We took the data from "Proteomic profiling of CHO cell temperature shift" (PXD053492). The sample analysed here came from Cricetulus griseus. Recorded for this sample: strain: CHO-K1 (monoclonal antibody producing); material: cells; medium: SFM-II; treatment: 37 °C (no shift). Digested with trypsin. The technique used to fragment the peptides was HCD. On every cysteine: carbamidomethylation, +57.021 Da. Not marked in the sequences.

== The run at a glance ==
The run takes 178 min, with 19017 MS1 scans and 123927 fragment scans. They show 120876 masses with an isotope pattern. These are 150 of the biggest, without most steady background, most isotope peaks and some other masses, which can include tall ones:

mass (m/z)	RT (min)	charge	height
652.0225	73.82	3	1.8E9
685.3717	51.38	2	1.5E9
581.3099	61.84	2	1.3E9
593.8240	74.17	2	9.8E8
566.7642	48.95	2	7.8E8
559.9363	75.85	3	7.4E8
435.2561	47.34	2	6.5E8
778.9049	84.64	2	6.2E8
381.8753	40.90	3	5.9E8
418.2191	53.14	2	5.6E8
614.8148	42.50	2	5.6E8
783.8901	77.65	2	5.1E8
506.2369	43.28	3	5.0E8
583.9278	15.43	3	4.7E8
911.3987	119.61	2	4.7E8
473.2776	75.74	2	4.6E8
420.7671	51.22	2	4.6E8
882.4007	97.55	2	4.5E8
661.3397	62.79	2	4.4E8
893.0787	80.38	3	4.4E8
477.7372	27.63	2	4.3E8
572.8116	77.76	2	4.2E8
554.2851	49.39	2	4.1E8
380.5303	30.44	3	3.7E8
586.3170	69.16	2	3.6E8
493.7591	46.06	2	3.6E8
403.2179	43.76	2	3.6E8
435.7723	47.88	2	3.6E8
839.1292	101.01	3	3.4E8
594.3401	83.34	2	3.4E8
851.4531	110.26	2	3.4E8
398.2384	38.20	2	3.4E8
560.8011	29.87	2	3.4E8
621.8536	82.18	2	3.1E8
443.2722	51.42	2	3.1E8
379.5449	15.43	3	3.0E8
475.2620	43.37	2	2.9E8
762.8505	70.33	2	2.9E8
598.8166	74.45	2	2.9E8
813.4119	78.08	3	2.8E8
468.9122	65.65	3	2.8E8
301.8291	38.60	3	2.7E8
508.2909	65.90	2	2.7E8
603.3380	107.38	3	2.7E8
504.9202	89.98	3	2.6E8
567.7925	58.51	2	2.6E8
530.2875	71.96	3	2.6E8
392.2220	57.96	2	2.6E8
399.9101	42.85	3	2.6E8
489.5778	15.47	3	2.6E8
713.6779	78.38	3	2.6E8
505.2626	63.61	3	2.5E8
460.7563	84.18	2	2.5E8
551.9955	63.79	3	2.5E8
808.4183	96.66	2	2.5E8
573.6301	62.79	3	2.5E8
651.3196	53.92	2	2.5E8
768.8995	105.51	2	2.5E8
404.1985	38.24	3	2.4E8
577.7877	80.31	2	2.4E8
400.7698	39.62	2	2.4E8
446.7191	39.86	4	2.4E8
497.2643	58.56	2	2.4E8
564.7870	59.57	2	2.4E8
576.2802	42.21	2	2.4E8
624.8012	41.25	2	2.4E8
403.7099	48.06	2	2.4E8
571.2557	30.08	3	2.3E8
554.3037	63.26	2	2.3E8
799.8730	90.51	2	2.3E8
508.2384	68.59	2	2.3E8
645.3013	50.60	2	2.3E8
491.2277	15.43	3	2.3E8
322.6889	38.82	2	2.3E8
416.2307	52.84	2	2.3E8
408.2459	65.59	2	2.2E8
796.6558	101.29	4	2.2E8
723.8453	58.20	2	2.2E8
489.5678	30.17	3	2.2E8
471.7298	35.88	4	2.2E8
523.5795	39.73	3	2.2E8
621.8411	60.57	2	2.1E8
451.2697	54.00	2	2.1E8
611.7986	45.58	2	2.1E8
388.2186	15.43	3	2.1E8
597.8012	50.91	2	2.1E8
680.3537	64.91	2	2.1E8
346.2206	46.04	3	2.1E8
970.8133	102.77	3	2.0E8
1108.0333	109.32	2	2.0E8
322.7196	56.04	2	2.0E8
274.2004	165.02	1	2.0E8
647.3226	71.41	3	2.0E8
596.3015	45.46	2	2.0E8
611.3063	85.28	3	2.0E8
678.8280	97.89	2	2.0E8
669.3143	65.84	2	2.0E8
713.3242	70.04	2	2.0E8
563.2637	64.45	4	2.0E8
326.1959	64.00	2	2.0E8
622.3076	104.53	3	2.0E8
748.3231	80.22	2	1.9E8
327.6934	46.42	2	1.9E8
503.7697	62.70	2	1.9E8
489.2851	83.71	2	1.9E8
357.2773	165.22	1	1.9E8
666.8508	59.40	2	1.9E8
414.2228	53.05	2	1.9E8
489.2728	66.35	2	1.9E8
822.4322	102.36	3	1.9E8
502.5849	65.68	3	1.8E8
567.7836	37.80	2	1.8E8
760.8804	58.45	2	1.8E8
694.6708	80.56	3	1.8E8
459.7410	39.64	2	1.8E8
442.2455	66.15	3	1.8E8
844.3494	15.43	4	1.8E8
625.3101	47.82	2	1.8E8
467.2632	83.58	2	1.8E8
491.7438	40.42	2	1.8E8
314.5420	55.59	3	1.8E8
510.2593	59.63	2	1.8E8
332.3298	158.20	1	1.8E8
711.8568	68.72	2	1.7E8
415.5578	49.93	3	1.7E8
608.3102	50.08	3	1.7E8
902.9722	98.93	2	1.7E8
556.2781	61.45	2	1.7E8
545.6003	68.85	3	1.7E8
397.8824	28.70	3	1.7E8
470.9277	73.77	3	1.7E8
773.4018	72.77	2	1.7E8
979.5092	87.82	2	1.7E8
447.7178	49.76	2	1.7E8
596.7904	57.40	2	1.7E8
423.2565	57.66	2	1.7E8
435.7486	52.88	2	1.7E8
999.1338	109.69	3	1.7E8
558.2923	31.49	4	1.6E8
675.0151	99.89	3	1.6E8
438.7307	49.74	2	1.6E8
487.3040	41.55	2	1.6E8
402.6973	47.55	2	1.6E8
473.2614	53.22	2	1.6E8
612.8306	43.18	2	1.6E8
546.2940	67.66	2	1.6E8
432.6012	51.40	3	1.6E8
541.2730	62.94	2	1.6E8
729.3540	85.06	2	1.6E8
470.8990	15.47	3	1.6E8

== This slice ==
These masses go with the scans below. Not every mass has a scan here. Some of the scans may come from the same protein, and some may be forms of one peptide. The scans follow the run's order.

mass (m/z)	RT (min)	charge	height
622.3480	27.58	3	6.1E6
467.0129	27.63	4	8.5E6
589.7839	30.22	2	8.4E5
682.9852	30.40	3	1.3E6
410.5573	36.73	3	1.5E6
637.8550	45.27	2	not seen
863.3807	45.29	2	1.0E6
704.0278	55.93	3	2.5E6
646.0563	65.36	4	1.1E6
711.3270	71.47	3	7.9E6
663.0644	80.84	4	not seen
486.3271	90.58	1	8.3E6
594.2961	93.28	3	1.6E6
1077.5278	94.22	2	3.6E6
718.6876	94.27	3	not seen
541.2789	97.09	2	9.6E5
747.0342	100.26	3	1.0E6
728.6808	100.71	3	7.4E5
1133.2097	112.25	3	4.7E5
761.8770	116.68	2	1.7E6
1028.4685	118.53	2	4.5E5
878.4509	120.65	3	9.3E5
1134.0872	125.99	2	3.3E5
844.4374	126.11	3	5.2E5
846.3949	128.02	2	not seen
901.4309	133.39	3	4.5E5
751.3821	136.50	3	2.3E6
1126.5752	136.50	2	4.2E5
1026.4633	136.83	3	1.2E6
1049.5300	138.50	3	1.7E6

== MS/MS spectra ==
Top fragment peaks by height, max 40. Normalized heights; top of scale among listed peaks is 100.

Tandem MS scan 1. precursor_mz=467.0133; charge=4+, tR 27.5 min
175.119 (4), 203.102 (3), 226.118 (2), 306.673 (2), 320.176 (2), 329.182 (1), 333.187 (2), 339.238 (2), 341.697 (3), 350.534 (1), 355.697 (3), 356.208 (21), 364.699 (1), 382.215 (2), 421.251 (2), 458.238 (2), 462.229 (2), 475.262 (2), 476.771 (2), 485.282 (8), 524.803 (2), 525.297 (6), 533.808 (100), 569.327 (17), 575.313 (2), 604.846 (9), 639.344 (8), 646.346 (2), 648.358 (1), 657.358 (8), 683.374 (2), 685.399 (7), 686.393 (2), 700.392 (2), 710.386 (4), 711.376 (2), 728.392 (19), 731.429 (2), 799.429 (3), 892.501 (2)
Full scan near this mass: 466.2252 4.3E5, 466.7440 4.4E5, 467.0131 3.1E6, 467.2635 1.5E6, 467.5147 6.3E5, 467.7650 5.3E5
Ranked matches:
- KPLSSGSAAPQRPIATQR (high)
Peaks accounted for:
  175.119 y1 +R
  475.262 y4 +ATQ
  685.399 y6 +PI
  421.251 y7²⁺ +R
  485.282 y8²⁺ +Q
  533.808 y9²⁺ +P
  356.208 y9³⁺
  569.327 y10²⁺ +A
  604.846 y11²⁺ +A
  648.358 y12²⁺ +S
  339.238 b3 +KPL
  657.358 b7
  329.182 b7²⁺
  728.392 b8 +A
  364.699 b8²⁺
  799.429 b9 +A
  639.344 b13²⁺
  458.238 y4-NH3
  476.771 y8-NH3²⁺
  524.803 y9-H2O²⁺
  525.297 y9-NH3²⁺
  320.176 b7-H2O²⁺
  710.386 b8-H2O
  355.697 b8-H2O²⁺
  226.118 int PQ

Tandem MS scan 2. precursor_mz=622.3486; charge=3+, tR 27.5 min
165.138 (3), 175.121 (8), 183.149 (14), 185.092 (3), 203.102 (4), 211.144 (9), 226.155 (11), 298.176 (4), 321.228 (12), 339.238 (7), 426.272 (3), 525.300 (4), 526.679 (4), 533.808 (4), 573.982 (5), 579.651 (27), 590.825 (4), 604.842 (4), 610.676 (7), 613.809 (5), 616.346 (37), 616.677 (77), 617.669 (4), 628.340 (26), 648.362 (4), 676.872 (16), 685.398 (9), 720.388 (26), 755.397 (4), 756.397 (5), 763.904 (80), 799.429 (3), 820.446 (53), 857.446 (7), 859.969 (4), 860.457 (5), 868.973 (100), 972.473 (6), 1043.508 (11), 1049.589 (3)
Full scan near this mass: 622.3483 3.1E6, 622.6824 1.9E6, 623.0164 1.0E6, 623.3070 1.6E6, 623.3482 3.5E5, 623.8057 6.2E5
The same neutral mass as scan 1, in a different charge state and at about the same time. Shared peaks include scan 1's b3, b9, y1, y6, y9²⁺, y11²⁺ and y12²⁺.
Ranked matches:
- KPLSSGSAAPQRPIATQR (high)
Peaks accounted for:
  175.121 y1 +R
  685.398 y6
  533.808 y9²⁺ +PQR
  604.842 y11²⁺ +AA
  648.362 y12²⁺ +S
  676.872 y13²⁺ +G
  720.388 y14²⁺ +S
  763.904 y15²⁺ +S
  820.446 y16²⁺ +L
  868.973 y17²⁺ +P
  579.651 y17³⁺
  226.155 b2 +KP
  339.238 b3 +L
  426.272 b4 +S
  799.429 b9
  590.825 b12²⁺ +PQR
  1049.589 y9-NH3
  525.300 y9-NH3²⁺
  755.397 y15-NH3²⁺
  859.969 y17-H2O²⁺
  860.457 y17-NH3²⁺
  321.228 b3-H2O
  616.346 prec-H2O³⁺
  616.677 prec-NH3³⁺
  183.149 int PL-CO
  211.144 int PL
  298.176 int PLS
Likely co-fragmented peptide: TTADTQPAEGVR, 2+, precursor 623.30. Ions: b2 203.102, y6 628.340, y7 756.397, y8 857.446, y9 972.473, y10 1043.508

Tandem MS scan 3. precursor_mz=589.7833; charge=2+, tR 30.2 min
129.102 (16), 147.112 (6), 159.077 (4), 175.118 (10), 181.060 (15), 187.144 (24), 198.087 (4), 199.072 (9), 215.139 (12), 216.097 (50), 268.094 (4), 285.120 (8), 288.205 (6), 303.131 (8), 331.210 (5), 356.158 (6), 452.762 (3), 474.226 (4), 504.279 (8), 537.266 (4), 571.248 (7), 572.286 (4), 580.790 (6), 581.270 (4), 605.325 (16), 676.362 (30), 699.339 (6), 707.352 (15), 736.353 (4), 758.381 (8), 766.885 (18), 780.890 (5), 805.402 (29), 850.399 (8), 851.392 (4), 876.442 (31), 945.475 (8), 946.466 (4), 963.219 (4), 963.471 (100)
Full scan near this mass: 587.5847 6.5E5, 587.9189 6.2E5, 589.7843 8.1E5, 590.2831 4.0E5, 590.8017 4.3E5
Ranked matches:
- SQSAEATSELR (high)
Peaks accounted for:
  175.118 y1 +R
  288.205 y2 +L
  504.279 y4 +SE
  605.325 y5 +T
  676.362 y6 +A
  805.402 y7 +E
  876.442 y8 +A
  963.471 y9 +S
  216.097 b2 +SQ
  303.131 b3 +S
  945.475 y9-H2O
  537.266 y10-H2O²⁺
  198.087 b2-H2O
  199.072 b2-NH3
  285.120 b3-H2O
  356.158 b4-H2O
  581.270 prec-NH3²⁺
  159.077 int SA

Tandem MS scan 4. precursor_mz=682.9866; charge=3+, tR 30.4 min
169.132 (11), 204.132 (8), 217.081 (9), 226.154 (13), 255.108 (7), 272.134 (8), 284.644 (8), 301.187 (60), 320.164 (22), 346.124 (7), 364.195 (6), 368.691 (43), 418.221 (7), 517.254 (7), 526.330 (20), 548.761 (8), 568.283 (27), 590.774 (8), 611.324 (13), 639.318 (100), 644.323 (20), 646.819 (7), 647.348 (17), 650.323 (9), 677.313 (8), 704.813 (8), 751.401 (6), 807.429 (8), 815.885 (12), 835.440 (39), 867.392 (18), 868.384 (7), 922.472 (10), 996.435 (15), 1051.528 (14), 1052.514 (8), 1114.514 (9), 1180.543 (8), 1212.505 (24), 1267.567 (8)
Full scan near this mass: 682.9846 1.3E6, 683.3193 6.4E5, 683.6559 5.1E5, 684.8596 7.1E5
Ranked matches:
- DRPAQAPVSEESSS(ph)PKPGK (medium)
- DRPAQAPVSEESS(ph)SPKPGK (very low)
- DRPAQAPVSEES(ph)SSPKPGK (very low)
Peaks accounted for (best match):
  204.132 y2 +GK
  301.187 y3 +P
  526.330 y5 +PK
  867.392 y8 +SSS(ph)
  996.435 y9 +E
  1212.505 y11 +SE
  704.813 y13²⁺ +PV
  272.134 b2 +DR
  568.283 b5 +PAQ
  284.644 b5²⁺
  639.318 b6 +A
  320.164 b6²⁺
  368.691 b7²⁺ +P
  835.440 b8 +V
  418.221 b8²⁺
  922.472 b9 +S
  1051.528 b10 +E
  1180.543 b11 +E
  590.774 b11²⁺
  1267.567 b12 +S
  1114.514 y11-H3PO4
  255.108 b2-NH3
  517.254 b10-H2O²⁺
  611.324 a6
  650.323 prec-H3PO4³⁺
  677.313 prec-NH3³⁺
  217.081 int SE
  226.154 int PK
  346.124 int SEE

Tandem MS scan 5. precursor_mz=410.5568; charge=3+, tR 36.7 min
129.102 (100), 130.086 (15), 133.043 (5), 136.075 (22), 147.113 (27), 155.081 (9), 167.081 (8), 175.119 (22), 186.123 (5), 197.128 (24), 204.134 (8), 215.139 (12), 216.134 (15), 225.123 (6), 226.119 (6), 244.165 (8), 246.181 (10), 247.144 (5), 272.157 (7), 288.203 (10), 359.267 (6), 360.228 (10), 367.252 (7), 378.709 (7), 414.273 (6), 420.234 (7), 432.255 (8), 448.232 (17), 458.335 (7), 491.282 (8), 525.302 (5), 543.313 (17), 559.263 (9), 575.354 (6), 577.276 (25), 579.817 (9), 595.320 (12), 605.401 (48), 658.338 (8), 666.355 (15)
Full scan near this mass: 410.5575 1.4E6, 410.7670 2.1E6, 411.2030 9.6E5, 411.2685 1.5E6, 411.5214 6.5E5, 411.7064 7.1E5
Ranked matches:
- QMLEGKPLADK (fairly high)
Peaks accounted for:
  147.113 y1 +K
  543.313 y5
  272.157 y5²⁺
  559.263 b5
  129.102 y1-H2O
  130.086 y1-NH3
  525.302 y5-H2O
  420.234 y8-H2O²⁺
Likely co-fragmented peptide: GPAYGLSR, 2+, precursor 410.72. Ions: b2 155.081, y1 175.119, b3 226.119, y4 432.255, y5 595.320, y6 666.355

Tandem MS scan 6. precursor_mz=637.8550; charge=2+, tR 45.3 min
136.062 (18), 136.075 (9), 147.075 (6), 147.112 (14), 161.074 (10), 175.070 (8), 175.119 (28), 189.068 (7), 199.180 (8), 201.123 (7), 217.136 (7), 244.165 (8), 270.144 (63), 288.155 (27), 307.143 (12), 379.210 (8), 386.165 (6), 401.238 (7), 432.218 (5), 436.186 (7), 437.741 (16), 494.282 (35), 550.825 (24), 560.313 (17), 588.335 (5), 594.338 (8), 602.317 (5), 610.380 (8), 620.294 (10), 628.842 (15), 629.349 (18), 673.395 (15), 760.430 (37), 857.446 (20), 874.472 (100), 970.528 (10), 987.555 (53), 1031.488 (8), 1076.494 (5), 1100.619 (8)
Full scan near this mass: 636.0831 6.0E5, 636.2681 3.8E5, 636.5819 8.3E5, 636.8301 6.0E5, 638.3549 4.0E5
Ranked matches:
- SSIINSLKQER (high)
Peaks accounted for:
  175.119 y1 +R
  432.218 y3 +QE
  560.313 y4 +K
  673.395 y5 +L
  760.430 y6 +S
  874.472 y7 +N
  437.741 y7²⁺
  987.555 y8 +I
  494.282 y8²⁺
  550.825 y9²⁺ +I
  594.338 y10²⁺ +S
  175.070 b2 +SS
  288.155 b3 +I
  401.238 b4 +I
  602.317 b6 +NS
  857.446 y7-NH3
  970.528 y8-NH3
  270.144 b3-H2O
  147.075 a2
  628.842 prec-H2O²⁺
  629.349 prec-NH3²⁺
  201.123 int SI

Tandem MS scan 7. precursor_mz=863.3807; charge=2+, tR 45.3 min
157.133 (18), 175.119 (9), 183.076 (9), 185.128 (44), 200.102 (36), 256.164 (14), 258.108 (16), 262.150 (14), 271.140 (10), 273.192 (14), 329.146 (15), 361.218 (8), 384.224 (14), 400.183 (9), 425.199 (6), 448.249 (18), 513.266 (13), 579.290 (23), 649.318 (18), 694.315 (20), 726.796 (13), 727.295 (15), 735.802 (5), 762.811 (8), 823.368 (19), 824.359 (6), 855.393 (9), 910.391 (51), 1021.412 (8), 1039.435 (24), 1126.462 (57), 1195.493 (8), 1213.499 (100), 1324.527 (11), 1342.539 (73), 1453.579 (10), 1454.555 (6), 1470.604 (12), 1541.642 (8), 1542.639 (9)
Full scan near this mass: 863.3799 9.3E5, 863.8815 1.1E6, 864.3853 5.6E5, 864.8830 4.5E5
Ranked matches:
- LAAQESSESEDMSVSR (high)
Peaks accounted for:
  175.119 y1 +R
  262.150 y2 +S
  361.218 y3 +V
  448.249 y4 +S
  579.290 y5 +M
  694.315 y6 +D
  910.391 y8 +SE
  1039.435 y9 +E
  1126.462 y10 +S
  1213.499 y11 +S
  1342.539 y12 +E
  1470.604 y13 +Q
  735.802 y13²⁺
  1541.642 y14 +A
  185.128 b2 +LA
  256.164 b3 +A
  384.224 b4 +Q
  513.266 b5 +E
  1195.493 y11-H2O
  1324.527 y12-H2O
  1453.579 y13-NH3
  726.796 y13-H2O²⁺
  727.295 y13-NH3²⁺
  762.811 y14-NH3²⁺
  157.133 a2
  200.102 int AQ
  258.108 int QE
  271.140 int AAQ
  329.146 int AQE
  400.183 int AAQE
  1542.639 y14 isotope

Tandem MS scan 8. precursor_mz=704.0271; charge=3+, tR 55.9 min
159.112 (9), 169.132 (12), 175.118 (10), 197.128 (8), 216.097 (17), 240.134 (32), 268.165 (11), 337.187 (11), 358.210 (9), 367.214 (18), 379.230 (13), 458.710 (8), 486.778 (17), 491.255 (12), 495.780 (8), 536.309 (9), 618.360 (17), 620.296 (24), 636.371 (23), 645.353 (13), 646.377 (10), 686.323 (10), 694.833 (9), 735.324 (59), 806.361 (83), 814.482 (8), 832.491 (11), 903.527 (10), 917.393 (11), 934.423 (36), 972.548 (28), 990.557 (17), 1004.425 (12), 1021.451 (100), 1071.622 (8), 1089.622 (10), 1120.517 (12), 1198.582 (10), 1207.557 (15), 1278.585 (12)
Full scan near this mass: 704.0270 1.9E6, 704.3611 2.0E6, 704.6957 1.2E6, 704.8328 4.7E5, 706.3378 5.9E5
Ranked matches:
- EKPAPLPVASVSQADENTTR (high)
Peaks accounted for:
  175.118 y1 +R
  491.255 y4 +NTT
  620.296 y5 +E
  735.324 y6 +D
  806.361 y7 +A
  934.423 y8 +Q
  1021.451 y9 +S
  1120.517 y10 +V
  1207.557 y11 +S
  1278.585 y12 +A
  636.371 b6
  367.214 b7²⁺ +P
  832.491 b8 +V
  903.527 b9 +A
  990.557 b10 +S
  495.780 b10²⁺
  1089.622 b11 +V
  917.393 y8-NH3
  458.710 y8-H2O²⁺
  1004.425 y9-NH3
  240.134 b2-H2O
  337.187 b3-H2O
  618.360 b6-H2O
  358.210 b7-H2O²⁺
  814.482 b8-H2O
  972.548 b10-H2O
  486.778 b10-H2O²⁺
  1071.622 b11-H2O
  536.309 b11-H2O²⁺
  169.132 int PV-CO
  197.128 int PV
  216.097 int SQ
  268.165 int PVA
  379.230 int PAPL

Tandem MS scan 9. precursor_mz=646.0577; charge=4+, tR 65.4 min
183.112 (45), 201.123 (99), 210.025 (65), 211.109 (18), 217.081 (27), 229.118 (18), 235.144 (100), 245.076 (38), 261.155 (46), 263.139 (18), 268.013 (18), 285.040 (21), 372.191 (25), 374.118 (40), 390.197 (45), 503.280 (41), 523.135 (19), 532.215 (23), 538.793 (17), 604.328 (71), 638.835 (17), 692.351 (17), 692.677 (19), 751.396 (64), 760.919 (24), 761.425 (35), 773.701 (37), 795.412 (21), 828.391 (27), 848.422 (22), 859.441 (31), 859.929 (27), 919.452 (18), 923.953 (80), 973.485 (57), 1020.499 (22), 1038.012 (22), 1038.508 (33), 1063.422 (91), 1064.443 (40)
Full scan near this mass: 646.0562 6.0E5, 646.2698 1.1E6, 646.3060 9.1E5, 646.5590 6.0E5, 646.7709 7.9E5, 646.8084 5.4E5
Ranked matches:
- VYDEEVEEQALKAEAEKSEQEK (fairly high)
Peaks accounted for:
  638.835 y11²⁺
  859.441 y15²⁺
  923.953 y16²⁺ +E
  973.485 y17²⁺ +V
  1038.012 y18²⁺ +E
  692.351 y18³⁺
  773.701 y20³⁺ +DE
  263.139 b2 +VY
  235.144 a2
  374.118 int DEE
  1038.508 y18²⁺ isotope

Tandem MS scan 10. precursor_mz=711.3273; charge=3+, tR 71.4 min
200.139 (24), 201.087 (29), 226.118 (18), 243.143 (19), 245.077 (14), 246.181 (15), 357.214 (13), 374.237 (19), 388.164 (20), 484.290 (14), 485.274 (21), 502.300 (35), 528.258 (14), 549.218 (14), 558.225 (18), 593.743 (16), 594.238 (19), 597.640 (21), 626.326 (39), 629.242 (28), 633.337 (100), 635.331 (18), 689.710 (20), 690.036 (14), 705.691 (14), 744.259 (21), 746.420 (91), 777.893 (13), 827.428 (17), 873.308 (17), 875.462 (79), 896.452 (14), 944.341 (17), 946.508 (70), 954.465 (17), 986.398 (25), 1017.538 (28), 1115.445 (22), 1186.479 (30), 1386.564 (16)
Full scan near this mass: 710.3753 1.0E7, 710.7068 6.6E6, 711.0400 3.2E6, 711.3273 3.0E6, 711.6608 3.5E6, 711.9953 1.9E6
Ranked matches:
- KNPGMGNGDDEAAELMQQVK (high)
Peaks accounted for:
  246.181 y2 +VK
  374.237 y3 +Q
  502.300 y4 +Q
  633.337 y5 +M
  746.420 y6 +L
  875.462 y7 +E
  946.508 y8 +A
  1017.538 y9 +A
  243.143 b2 +KN
  528.258 b5 +PGM
  986.398 b10
  1115.445 b11 +E
  558.225 b11²⁺
  1186.479 b12 +A
  593.743 b12²⁺
  1386.564 b14 +AE
  357.214 y3-NH3
  484.290 y4-H2O
  485.274 y4-NH3
  226.118 b2-NH3
  549.218 b11-H2O²⁺
  201.087 int EA
  245.077 int DE
  388.164 int MQQ

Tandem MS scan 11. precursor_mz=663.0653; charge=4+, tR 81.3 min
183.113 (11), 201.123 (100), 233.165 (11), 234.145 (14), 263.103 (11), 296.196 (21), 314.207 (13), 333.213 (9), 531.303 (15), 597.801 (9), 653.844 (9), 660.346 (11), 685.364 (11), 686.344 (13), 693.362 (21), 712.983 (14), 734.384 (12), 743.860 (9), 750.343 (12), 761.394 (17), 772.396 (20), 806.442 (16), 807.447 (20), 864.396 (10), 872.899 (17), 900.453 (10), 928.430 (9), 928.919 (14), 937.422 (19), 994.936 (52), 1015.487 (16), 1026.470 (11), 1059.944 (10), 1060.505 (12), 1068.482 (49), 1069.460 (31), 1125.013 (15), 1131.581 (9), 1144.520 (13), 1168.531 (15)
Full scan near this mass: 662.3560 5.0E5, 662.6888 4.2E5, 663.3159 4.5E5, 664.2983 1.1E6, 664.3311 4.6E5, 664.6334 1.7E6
Ranked matches:
- TVLSLFDEEEDKVEDQSNTHVSK (high)
Peaks accounted for:
  234.145 y2 +SK
  333.213 y3 +V
  685.364 y6 +NTH
  772.396 y7 +S
  900.453 y8 +Q
  1015.487 y9 +D
  1144.520 y10 +E
  686.344 y12²⁺ +KV
  743.860 y13²⁺ +D
  872.899 y15²⁺ +EE
  937.422 y16²⁺ +E
  994.936 y17²⁺ +D
  1125.013 y19²⁺ +LF
  750.343 y19³⁺
  1168.531 y20²⁺ +S
  201.123 b2 +TV
  314.207 b3 +L
  864.396 y15-NH3²⁺
  928.919 y16-NH3²⁺
  183.113 b2-H2O
  296.196 b3-H2O
  263.103 int FD
Likely co-fragmented peptide: TGKVDNIQAGELTEGIWR, 3+, precursor 663.01. Ions: y4 531.303, y5 660.346, y6 761.394, y10 1131.581

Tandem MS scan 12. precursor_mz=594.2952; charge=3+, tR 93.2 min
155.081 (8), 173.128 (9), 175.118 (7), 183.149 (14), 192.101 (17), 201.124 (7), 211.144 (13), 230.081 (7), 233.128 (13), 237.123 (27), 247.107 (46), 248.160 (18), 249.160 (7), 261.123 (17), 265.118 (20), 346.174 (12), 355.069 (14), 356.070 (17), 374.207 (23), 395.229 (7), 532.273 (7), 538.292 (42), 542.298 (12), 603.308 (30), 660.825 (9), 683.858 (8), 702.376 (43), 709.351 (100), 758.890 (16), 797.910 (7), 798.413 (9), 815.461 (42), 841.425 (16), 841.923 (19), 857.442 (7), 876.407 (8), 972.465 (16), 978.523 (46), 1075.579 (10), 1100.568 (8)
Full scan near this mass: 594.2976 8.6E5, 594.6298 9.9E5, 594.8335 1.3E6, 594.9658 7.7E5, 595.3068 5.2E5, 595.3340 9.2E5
Ranked matches:
- YTVPGYKDSLDFFTK (high)
Peaks accounted for:
  248.160 y2 +TK
  395.229 y3 +F
  542.298 y4 +F
  857.442 y7 +SLD
  972.465 y8 +D
  1100.568 y9 +K
  660.825 y11²⁺ +GY
  709.351 y12²⁺ +P
  758.890 y13²⁺ +V
  265.118 b2 +YT
  247.107 b2-H2O
  346.174 b3-H2O
  237.123 a2
Likely co-fragmented peptide: LPYLVADLER, 2+, precursor 594.83. Ions: y1 175.118, b2 211.144, b3 374.207, y4 532.273, y5 603.308, y6 702.376, y7 815.461, y8 978.523, y9 1075.579

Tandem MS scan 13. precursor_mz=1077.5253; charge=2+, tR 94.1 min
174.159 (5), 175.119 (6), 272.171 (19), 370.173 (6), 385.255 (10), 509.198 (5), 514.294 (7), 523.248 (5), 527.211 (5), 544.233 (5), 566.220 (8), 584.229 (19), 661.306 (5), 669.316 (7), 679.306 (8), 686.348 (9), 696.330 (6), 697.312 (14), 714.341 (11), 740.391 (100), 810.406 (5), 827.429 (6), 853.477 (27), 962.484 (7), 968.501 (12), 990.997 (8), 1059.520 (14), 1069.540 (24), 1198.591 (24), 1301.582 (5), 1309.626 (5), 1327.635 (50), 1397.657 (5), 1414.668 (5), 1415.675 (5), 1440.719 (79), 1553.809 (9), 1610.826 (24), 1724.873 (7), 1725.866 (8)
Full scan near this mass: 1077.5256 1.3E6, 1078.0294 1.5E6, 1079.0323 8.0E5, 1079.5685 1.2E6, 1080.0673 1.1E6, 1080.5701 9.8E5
Ranked matches:
- SSGPTNGIIEETDIPEELPR (high)
Peaks accounted for:
  175.119 y1 +R
  272.171 y2 +P
  385.255 y3 +L
  514.294 y4 +E
  740.391 y6 +PE
  853.477 y7 +I
  968.501 y8 +D
  1198.591 y10 +ET
  1327.635 y11 +E
  1440.719 y12 +I
  1553.809 y13 +I
  1610.826 y14 +G
  1724.873 y15 +N
  544.233 b6
  714.341 b8 +GI
  827.429 b9 +I
  1301.582 b13
  1414.668 b14 +I
  1309.626 y11-H2O
  527.211 b6-NH3
  584.229 b7-NH3
  696.330 b8-H2O
  697.312 b8-NH3
  686.348 a8
  370.173 int GPTN
  1415.675 b14 isotope
  1725.866 y15 isotope

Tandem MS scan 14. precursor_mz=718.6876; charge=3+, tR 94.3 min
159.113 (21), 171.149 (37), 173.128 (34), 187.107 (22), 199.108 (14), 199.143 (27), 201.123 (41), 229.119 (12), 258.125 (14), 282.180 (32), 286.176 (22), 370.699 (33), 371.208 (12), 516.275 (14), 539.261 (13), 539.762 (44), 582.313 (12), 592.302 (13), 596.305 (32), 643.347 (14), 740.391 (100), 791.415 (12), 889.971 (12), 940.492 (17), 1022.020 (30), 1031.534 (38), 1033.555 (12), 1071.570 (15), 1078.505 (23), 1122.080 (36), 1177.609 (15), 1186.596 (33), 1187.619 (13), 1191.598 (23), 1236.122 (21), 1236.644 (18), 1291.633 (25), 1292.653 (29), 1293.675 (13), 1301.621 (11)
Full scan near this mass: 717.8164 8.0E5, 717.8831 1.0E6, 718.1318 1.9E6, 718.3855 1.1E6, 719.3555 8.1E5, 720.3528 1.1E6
Ranked matches:
- SSGPTNGIIEETDIPEELPR (low)
Peaks accounted for:
  643.347 y5
  740.391 y6 +P
  370.699 y6²⁺

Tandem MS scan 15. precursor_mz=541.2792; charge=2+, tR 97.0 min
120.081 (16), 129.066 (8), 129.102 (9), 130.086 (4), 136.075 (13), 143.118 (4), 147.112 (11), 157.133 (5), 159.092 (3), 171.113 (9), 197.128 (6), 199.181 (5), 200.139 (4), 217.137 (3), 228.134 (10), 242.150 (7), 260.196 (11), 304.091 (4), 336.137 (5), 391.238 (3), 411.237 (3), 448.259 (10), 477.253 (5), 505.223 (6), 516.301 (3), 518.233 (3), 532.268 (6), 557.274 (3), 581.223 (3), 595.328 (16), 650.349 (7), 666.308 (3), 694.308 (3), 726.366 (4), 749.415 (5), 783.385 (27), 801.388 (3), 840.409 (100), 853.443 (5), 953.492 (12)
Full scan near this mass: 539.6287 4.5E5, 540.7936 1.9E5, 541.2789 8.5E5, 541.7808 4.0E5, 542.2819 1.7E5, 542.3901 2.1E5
Ranked matches:
- GALGGMFGMLK (high)
Peaks accounted for:
  147.112 y1 +K
  260.196 y2 +L
  391.238 y3 +M
  448.259 y4 +G
  595.328 y5 +F
  726.366 y6 +M
  783.385 y7 +G
  840.409 y8 +G
  953.492 y9 +L
  477.253 y9²⁺
  129.066 b2 +GA
  242.150 b3 +L
  129.102 y1-H2O
  130.086 y1-NH3
  532.268 prec-H2O²⁺
  143.118 int LG-CO
  171.113 int LG
  228.134 int LGG
  336.137 int GMF
  120.081 immonium F

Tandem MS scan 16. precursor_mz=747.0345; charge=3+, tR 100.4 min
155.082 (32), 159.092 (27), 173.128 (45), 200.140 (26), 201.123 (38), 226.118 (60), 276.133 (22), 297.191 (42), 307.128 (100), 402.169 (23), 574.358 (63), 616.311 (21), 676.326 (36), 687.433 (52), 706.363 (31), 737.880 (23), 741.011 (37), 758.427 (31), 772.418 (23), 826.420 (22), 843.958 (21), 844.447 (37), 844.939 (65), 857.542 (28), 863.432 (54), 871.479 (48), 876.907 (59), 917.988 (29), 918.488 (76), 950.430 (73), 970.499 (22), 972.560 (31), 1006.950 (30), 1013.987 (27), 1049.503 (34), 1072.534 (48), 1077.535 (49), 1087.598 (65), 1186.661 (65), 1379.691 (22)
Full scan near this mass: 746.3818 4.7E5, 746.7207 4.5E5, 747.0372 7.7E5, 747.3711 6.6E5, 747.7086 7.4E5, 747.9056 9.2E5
Ranked matches:
- HVQNQVDEVIDVMQENITK (fairly high)
Peaks accounted for:
  863.432 y7
  1077.535 y9 +DV
  706.363 b6
  950.430 b8 +DE
  1049.503 b9 +V

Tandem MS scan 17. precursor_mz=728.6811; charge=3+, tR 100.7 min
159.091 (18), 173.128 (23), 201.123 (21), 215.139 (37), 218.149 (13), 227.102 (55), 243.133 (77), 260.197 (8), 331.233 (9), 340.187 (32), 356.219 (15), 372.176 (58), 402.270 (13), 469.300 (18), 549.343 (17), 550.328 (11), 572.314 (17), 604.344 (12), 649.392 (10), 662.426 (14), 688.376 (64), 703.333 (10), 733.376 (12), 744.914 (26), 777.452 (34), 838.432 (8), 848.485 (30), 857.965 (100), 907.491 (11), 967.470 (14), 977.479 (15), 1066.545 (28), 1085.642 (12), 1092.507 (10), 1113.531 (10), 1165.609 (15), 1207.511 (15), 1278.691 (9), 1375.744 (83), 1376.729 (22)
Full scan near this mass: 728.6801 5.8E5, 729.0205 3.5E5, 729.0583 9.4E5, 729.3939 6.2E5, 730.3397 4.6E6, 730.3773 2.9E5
Ranked matches:
- KTNLFEEDDDEADLFAIAK (high)
Peaks accounted for:
  218.149 y2 +AK
  331.233 y3 +I
  402.270 y4 +A
  549.343 y5 +F
  662.426 y6 +L
  777.452 y7 +D
  848.485 y8 +A
  604.344 b5
  1207.511 b10
  201.123 y2-NH3
Likely co-fragmented peptide: IEEVPELPLVVEDKVEGYK, 3+, precursor 729.06. Ions: b2 243.133, b3 372.176, y7 838.432, y8 967.470, y9 1066.545, y10 1165.609, y11 1278.691, y12 1375.744

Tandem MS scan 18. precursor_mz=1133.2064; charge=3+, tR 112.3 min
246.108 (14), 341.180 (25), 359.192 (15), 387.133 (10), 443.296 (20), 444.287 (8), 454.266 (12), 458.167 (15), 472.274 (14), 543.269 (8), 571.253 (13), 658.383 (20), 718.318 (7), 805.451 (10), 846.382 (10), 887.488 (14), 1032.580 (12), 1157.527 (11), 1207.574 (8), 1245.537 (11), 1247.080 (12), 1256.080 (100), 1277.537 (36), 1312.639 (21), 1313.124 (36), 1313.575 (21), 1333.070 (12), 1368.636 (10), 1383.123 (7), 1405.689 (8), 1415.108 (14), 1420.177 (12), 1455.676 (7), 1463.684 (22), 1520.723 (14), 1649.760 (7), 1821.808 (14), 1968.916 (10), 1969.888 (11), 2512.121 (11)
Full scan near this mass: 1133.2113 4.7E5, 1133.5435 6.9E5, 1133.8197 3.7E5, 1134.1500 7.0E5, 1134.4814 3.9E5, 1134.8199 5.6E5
Ranked matches:
- SASLLSSQLPTSGSLFGDEDEEDNLFGSAPAKK (high)
Peaks accounted for:
  443.296 y4
  658.383 y7 +GSA
  805.451 y8 +F
  1032.580 y10 +NL
  1405.689 y13 +EED
  1520.723 y14 +D
  1649.760 y15 +E
  1821.808 y17 +GD
  1207.574 y23²⁺
  1256.080 y24²⁺ +P
  1312.639 y25²⁺ +L
  1420.177 y27²⁺ +SQ
  1463.684 y28²⁺ +S
  246.108 b3 +SAS
  359.192 b4 +L
  472.274 b5 +L
  887.488 b9
  1247.080 y24-H2O²⁺
  341.180 b4-H2O
  454.266 b5-H2O

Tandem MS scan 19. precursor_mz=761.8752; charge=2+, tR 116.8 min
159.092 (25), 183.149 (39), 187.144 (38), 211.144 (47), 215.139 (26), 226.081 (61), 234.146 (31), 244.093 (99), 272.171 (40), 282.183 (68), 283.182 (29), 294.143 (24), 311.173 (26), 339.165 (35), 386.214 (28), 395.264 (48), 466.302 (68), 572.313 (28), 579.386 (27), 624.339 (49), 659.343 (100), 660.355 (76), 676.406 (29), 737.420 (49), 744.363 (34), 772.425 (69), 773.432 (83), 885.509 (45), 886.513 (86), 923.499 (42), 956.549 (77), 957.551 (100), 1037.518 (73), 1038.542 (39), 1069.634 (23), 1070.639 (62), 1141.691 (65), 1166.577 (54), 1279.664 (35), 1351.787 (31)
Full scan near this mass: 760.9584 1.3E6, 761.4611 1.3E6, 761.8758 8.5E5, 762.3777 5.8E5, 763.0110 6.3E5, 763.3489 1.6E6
Ranked matches:
- ENLENWLNYLSK (high)
Peaks accounted for:
  234.146 y2 +SK
  624.339 y5 +NYL
  737.420 y6 +L
  923.499 y7 +W
  1166.577 y9 +EN
  1279.664 y10 +L
  244.093 b2 +EN
  226.081 b2-H2O
  339.165 b3-H2O
  159.092 immonium W

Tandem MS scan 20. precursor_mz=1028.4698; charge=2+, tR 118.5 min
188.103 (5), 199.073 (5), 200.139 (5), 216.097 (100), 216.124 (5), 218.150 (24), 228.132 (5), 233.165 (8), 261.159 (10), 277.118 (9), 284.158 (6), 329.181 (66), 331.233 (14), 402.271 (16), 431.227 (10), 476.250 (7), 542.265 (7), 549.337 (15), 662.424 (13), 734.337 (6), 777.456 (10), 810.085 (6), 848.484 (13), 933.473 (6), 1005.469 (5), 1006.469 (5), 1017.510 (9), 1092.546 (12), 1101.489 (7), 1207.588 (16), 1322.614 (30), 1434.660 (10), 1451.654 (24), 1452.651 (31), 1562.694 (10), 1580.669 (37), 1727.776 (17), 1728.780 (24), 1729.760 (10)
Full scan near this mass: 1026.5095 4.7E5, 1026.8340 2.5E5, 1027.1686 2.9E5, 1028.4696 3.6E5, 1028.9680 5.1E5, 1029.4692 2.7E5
Against scan 17, the neutral mass is about 128.10 Da lighter. The peaks in common include that scan's y2, y3, y4, y5, y6, y7 and y8. Moved by the same mass: that scan's b5 to 476.250 (b4 here).
Ranked matches:
- TNLFEEDDDEADLFAIAK (high)
Peaks accounted for:
  218.150 y2 +AK
  331.233 y3 +I
  402.271 y4 +A
  549.337 y5 +F
  662.424 y6 +L
  777.456 y7 +D
  848.484 y8 +A
  1092.546 y10 +DE
  1207.588 y11 +D
  1322.614 y12 +D
  1451.654 y13 +E
  1727.776 y15 +FE
  216.097 b2 +TN
  329.181 b3 +L
  476.250 b4 +F
  734.337 b6 +EE
  200.139 y2-H2O
  1562.694 y14-H2O
  199.073 b2-NH3
  188.103 a2
  228.132 int NL
  233.165 int LF-CO
  261.159 int LF
  277.118 int FE
  1452.651 y13 isotope
  1728.780 y15 isotope

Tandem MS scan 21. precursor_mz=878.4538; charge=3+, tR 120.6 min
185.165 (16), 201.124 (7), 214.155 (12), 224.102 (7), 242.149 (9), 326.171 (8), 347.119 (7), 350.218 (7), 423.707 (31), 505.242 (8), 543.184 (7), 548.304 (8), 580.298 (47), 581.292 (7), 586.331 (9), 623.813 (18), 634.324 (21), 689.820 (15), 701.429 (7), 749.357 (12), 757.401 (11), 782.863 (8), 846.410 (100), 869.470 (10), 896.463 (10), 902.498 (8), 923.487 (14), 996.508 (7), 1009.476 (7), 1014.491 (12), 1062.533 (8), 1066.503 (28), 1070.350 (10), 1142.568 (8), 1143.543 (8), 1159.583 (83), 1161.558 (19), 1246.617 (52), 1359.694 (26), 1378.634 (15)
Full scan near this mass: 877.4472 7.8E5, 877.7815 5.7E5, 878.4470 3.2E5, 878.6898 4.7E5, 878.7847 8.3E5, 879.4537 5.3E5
Ranked matches:
- QITVIDSPCFIISPCNSSAALALR (fairly high)
Peaks accounted for:
  701.429 y7
  902.498 y9 +NS
  1062.533 y10 +C
  1159.583 y11 +P
  580.298 y11²⁺
  1246.617 y12 +S
  623.813 y12²⁺
  1359.694 y13 +I
  242.149 b2 +QI
  757.401 b7
  1014.491 b9 +PC
  1161.558 b10 +F
  1142.568 y11-NH3
  326.171 b3-NH3
  1143.543 b10-H2O
  214.155 a2
  201.124 int TV
Likely co-fragmented peptide: DGSDYEGWCWPGSAGYPDFTNPR, 3+, precursor 878.69. Ions: y6 749.357, y7 846.410, y8 1009.476, b9 1070.350, y13 1378.634

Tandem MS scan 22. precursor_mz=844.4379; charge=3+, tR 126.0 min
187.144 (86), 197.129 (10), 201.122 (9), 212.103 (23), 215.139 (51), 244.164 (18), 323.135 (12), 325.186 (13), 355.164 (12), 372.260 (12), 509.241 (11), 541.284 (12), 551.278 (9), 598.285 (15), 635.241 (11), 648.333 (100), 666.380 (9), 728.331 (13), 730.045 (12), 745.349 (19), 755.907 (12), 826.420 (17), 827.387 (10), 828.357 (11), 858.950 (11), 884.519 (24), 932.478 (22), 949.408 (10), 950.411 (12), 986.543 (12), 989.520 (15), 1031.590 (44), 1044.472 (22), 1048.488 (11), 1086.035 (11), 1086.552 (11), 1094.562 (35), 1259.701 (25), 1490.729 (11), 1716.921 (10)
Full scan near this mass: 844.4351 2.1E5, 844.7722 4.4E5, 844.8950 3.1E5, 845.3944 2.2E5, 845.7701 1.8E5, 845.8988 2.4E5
Ranked matches:
- TLEPNLFDDNIDIFADLNVKPK (fairly high)
Peaks accounted for:
  244.164 y2 +PK
  372.260 y3 +K
  884.519 y8
  1031.590 y9 +F
  1259.701 y11 +DI
  858.950 y15²⁺
  932.478 y16²⁺ +F
  1094.562 y19²⁺ +PNL
  730.045 y19³⁺
  215.139 b2 +TL
  197.129 b2-H2O
  187.144 a2
  212.103 int PN
  325.186 int PNL

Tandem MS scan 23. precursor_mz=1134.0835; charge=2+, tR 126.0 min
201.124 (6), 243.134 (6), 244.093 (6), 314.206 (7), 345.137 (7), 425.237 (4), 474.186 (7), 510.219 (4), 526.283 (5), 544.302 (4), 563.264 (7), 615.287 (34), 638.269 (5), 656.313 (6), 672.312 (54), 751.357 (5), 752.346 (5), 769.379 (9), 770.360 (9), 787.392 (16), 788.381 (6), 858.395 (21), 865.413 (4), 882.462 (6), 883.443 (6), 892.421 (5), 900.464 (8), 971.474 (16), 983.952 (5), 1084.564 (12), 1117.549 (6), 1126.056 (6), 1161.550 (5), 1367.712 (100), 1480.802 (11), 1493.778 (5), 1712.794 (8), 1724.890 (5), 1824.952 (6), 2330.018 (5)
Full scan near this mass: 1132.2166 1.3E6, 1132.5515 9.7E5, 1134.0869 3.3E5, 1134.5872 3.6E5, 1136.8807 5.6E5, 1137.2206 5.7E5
Ranked matches:
- SLLETNEIPSVILWGPPGCGK (high)
Peaks accounted for:
  615.287 y6
  672.312 y7 +G
  858.395 y8 +W
  971.474 y9 +L
  1367.712 y13
  1480.802 y14 +I
  1824.952 y17 +TNE
  201.124 b2 +SL
  314.206 b3 +L
  544.302 b5 +ET
  787.392 b7 +NE
  900.464 b8 +I
  1084.564 b10 +PS
  425.237 b4-H2O
  526.283 b5-H2O
  769.379 b7-H2O
  770.360 b7-NH3
  882.462 b8-H2O
  883.443 b8-NH3
  243.134 int LE
  244.093 int NE
  474.186 int ETNE

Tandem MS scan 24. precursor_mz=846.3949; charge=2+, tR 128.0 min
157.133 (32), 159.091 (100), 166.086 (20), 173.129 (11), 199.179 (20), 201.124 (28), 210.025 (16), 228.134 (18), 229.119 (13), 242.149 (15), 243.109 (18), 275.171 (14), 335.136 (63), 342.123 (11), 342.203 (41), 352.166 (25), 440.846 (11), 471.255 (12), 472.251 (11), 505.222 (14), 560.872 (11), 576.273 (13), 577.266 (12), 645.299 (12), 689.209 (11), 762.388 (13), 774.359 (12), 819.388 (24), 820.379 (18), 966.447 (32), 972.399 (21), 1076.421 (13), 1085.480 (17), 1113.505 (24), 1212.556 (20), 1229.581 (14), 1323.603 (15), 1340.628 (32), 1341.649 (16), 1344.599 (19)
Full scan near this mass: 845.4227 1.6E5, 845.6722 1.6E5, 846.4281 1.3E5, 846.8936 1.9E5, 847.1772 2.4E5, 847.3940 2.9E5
Ranked matches:
- GKFQDNFEFVQWF (high)
Peaks accounted for:
  166.086 y1 +F
  352.166 y2 +W
  576.273 b5
  966.447 b8 +NFE
  1113.505 b9 +F
  1212.556 b10 +V
  1340.628 b11 +Q
  819.388 b7-H2O
  1323.603 b11-NH3
  159.091 immonium W

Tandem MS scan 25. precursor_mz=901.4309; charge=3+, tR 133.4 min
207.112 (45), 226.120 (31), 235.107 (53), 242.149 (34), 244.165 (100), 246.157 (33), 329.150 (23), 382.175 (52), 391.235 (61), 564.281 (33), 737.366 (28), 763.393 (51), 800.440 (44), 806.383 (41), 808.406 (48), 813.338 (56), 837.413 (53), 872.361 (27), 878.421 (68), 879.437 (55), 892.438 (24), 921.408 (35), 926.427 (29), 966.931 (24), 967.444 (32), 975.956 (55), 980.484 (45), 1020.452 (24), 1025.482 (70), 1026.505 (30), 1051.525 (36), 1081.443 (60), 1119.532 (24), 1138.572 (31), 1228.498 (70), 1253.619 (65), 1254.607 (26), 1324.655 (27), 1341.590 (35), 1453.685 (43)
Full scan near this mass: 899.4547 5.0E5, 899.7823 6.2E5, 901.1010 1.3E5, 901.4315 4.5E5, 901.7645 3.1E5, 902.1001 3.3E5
Ranked matches:
- SFFVASLPQTGNEADLFDSGDIFPK (high)
Peaks accounted for:
  244.165 y2 +PK
  391.235 y3 +F
  763.393 y7
  878.421 y8 +D
  1025.482 y9 +F
  1138.572 y10 +L
  1253.619 y11 +D
  1324.655 y12 +A
  1453.685 y13 +E
  975.956 y18²⁺
  235.107 b2 +SF
  382.175 b3 +F
  967.444 y18-NH3²⁺
  207.112 a2
  226.120 int PQ

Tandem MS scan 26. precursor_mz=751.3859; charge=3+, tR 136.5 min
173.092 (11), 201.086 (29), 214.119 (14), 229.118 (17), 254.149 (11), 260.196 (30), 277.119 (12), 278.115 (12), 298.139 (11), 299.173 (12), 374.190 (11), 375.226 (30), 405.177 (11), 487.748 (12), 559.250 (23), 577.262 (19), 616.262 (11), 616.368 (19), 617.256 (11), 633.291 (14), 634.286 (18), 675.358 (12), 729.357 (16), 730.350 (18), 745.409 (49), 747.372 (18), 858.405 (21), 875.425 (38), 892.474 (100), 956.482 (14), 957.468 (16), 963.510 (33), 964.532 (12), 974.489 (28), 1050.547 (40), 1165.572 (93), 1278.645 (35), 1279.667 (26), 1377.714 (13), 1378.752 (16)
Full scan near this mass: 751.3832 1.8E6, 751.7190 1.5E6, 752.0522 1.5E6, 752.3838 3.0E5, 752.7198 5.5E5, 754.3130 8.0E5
Ranked matches:
- EAVNYGLQVLDSAFEQLDIK (high)
Peaks accounted for:
  260.196 y2 +IK
  375.226 y3 +D
  616.368 y5 +QL
  745.409 y6 +E
  892.474 y7 +F
  963.510 y8 +A
  1050.547 y9 +S
  1165.572 y10 +D
  1278.645 y11 +L
  1377.714 y12 +V
  201.086 b2 +EA
  577.262 b5 +VNY
  634.286 b6 +G
  747.372 b7 +L
  875.425 b8 +Q
  974.489 b9 +V
  559.250 b5-H2O
  616.262 b6-H2O
  617.256 b6-NH3
  729.357 b7-H2O
  730.350 b7-NH3
  858.405 b8-NH3
  956.482 b9-H2O
  957.468 b9-NH3
  173.092 a2
  214.119 int VN
  229.118 int LD
  277.119 int FE
  278.115 int NY
  299.173 int GLQ
  405.177 int FEQ

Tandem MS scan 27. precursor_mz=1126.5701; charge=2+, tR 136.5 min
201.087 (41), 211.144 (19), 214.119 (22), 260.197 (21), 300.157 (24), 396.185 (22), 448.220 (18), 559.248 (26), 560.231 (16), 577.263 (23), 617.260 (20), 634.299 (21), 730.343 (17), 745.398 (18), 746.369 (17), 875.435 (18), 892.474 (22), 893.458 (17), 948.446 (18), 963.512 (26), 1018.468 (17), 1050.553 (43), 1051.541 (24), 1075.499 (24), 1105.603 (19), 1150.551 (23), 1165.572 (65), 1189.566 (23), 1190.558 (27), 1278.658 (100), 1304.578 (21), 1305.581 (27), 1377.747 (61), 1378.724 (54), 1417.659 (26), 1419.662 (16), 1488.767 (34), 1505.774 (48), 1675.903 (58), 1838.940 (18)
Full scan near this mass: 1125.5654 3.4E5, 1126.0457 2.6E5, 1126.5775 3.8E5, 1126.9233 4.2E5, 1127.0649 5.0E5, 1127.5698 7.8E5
Same neutral mass as scan 26, at another charge and at about the same time. Shared peaks include scan 26's b8, y2, y6, y7, y8, y9, y10 and y11.
Ranked matches:
- EAVNYGLQVLDSAFEQLDIK (high)
Peaks accounted for:
  260.197 y2 +IK
  745.398 y6
  892.474 y7 +F
  963.512 y8 +A
  1050.553 y9 +S
  1165.572 y10 +D
  1278.658 y11 +L
  1377.747 y12 +V
  1505.774 y13 +Q
  1675.903 y15 +GL
  1838.940 y16 +Y
  201.087 b2 +EA
  300.157 b3 +V
  577.263 b5 +NY
  875.435 b8 +GLQ
  1488.767 y13-NH3
  396.185 b4-H2O
  559.248 b5-H2O
  560.231 b5-NH3
  617.260 b6-NH3
  730.343 b7-NH3
  214.119 int VN
  448.220 int AVNY

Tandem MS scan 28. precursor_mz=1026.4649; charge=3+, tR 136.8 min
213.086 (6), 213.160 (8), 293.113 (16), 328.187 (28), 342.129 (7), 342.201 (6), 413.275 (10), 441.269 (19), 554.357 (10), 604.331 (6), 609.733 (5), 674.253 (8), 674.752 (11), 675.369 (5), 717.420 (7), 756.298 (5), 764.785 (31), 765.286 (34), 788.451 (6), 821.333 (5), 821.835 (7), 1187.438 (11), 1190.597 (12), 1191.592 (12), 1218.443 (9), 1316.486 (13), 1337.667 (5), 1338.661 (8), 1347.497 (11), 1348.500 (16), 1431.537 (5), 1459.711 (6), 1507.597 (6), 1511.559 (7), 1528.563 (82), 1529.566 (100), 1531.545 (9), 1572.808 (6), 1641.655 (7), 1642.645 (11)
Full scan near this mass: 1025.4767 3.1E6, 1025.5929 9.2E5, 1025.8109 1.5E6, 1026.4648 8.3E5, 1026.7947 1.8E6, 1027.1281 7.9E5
Ranked matches:
- IVDILYATDEGFVIPDEGGPQEEQEEY with a sodium ion in place of a proton (+21.982 Da) (unlocalised) (fairly high)
Peaks accounted for:
  1187.438 y10
  1316.486 y11 +E
  1431.537 y12 +D
  1528.563 y13 +P
  1641.655 y14 +I
  213.160 b2 +IV
  328.187 b3 +D
  441.269 b4 +I
  554.357 b5 +L
  717.420 b6 +Y
  788.451 b7 +A
  1190.597 b11
  1337.667 b12 +F
  293.113 y2-H2O
  1511.559 y13-NH3
  413.275 a4
  213.086 int PD
  342.129 int PDE
  342.201 int DIL
  1191.592 b11 isotope
  1338.661 b12 isotope
  1529.566 y13 isotope
  1642.645 y14 isotope

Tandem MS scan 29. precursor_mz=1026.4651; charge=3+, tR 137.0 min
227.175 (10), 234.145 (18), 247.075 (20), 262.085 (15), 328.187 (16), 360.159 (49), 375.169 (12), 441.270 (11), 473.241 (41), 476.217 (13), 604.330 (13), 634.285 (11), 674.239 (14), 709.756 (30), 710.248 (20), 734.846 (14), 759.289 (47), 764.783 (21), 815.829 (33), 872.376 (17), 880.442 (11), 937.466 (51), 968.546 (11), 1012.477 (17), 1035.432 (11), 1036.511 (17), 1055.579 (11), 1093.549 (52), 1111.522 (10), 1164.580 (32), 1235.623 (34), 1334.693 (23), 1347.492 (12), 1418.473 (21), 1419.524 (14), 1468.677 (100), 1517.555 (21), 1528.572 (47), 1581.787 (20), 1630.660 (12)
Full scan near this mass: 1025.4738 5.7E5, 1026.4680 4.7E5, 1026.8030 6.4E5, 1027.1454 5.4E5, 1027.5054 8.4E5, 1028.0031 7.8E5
Ranked matches:
- IVDILYATDEGFVIPDEGGPQEEQEEY + a sodium ion in place of a proton (+21.982 Da) (site open) (low)
Peaks accounted for:
  1528.572 y13
  328.187 b3 +IVD
  441.270 b4 +I

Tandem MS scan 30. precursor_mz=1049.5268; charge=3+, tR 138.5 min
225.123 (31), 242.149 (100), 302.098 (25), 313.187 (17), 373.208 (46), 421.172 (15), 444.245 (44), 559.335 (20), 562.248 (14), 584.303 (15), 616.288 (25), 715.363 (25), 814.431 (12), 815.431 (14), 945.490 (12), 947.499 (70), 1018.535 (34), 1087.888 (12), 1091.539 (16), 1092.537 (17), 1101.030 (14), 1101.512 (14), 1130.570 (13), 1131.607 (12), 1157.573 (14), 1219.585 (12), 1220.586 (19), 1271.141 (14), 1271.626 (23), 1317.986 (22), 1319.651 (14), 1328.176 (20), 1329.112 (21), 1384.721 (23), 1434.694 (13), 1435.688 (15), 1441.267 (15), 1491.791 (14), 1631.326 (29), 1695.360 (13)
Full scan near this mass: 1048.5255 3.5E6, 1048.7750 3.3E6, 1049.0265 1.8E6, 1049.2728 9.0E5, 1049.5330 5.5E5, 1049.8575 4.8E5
Ranked matches:
- SSLNTVIFTEPDFSYLEALAPYQPLAMK at M+1 (low)
Peaks accounted for:
  559.335 y5
  947.499 y8 +PYQ
  1018.535 y9 +A
  1131.607 y10 +L
  1092.537 b10
  584.303 b6-H2O
  945.490 b9-H2O
  1434.694 b13-NH3
  1435.688 b13-NH3 isotope

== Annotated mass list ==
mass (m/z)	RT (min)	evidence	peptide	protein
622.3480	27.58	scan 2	KPLSSGSAAPQRPIATQR	Mapre1
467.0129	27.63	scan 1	KPLSSGSAAPQRPIATQR	Mapre1
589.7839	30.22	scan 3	SQSAEATSELR	Washc2
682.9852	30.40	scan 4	DRPAQAPVSEESSS(ph)PKPGK (site uncertain)	Washc2
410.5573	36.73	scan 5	QMLEGKPLADK	Wrnip1
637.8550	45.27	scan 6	SSIINSLKQER	Gnl3
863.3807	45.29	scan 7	LAAQESSESEDMSVSR	Washc2
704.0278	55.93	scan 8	EKPAPLPVASVSQADENTTR	Washc2
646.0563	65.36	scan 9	VYDEEVEEQALKAEAEKSEQEK	Washc2
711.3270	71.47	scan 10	KNPGMGNGDDEAAELMQQVK	Mapre1
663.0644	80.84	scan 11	TVLSLFDEEEDKVEDQSNTHVSK	Washc2
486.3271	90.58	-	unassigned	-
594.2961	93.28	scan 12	YTVPGYKDSLDFFTK	Gnl3
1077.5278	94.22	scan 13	SSGPTNGIIEETDIPEELPR	Gnl3
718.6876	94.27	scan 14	SSGPTNGIIEETDIPEELPR (uncertain)	Gnl3, if the peptide is right
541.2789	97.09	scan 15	GALGGMFGMLK	Srpra
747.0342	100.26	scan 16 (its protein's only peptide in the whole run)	HVQNQVDEVIDVMQENITK	Vamp4 (rests on one peptide)
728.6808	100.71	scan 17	KTNLFEEDDDEADLFAIAK	Washc2
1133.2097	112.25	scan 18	SASLLSSQLPTSGSLFGDEDEEDNLFGSAPAKK	Washc2
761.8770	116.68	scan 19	ENLENWLNYLSK	Gnl3
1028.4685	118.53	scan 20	TNLFEEDDDEADLFAIAK	Washc2
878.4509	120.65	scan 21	QITVIDSPCFIISPCNSSAALALR	Gnl3
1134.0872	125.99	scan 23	SLLETNEIPSVILWGPPGCGK	Wrnip1
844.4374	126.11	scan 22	TLEPNLFDDNIDIFADLNVKPK	Washc2
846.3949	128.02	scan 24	GKFQDNFEFVQWF	Mapre1
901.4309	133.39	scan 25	SFFVASLPQTGNEADLFDSGDIFPK	Washc2
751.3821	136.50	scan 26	EAVNYGLQVLDSAFEQLDIK	Washc2
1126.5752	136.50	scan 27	EAVNYGLQVLDSAFEQLDIK	Washc2
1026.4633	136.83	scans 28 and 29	IVDILYATDEGFVIPDEGGPQEEQEEY with a sodium ion in place of a proton (+21.982 Da) (unlocalised)	Mapre1
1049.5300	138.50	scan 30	SSLNTVIFTEPDFSYLEALAPYQPLAMK at M+1 (uncertain)	Integrator complex subunit 9 (A0A8C2QPJ0), if the peptide is right

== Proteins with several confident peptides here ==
- Scans 1, 2, 10, 24 and 28: 4 peptides of Microtubule-associated protein RP/EB family member 1 (Mapre1, G3HE84). These scans cover residues 99-111, 151-168, 182-201 and 242-268 of its 268 residues. Scan 29 may belong here too.
- Scans 3, 4, 7, 8, 9, 11, 17, 18, 20, 22, 25, 26 and 27: 12 peptides of WASH complex subunit 2 (Washc2, Q91Y25). These scans cover residues 98-119, 134-153, 374-392, 475-494, 540-572, 643-661, 775-797, 1023-1038, 1092-1116, 1233-1254 and 1288-1298 of its 1317 residues.
- Scans 5 and 23: 2 peptides of ATPase WRNIP1 (Wrnip1, A0A3L7HV89). These scans cover residues 215-225 and 249-269 of its 660 residues.
- Scans 6, 12, 13, 19 and 21: 5 peptides of Guanine nucleotide-binding protein-like 3 (Gnl3, A0A3L7GUZ0). These scans cover residues 184-195, 263-273, 295-318, 348-362 and 450-469 of its 535 residues. Scan 14 may belong here too.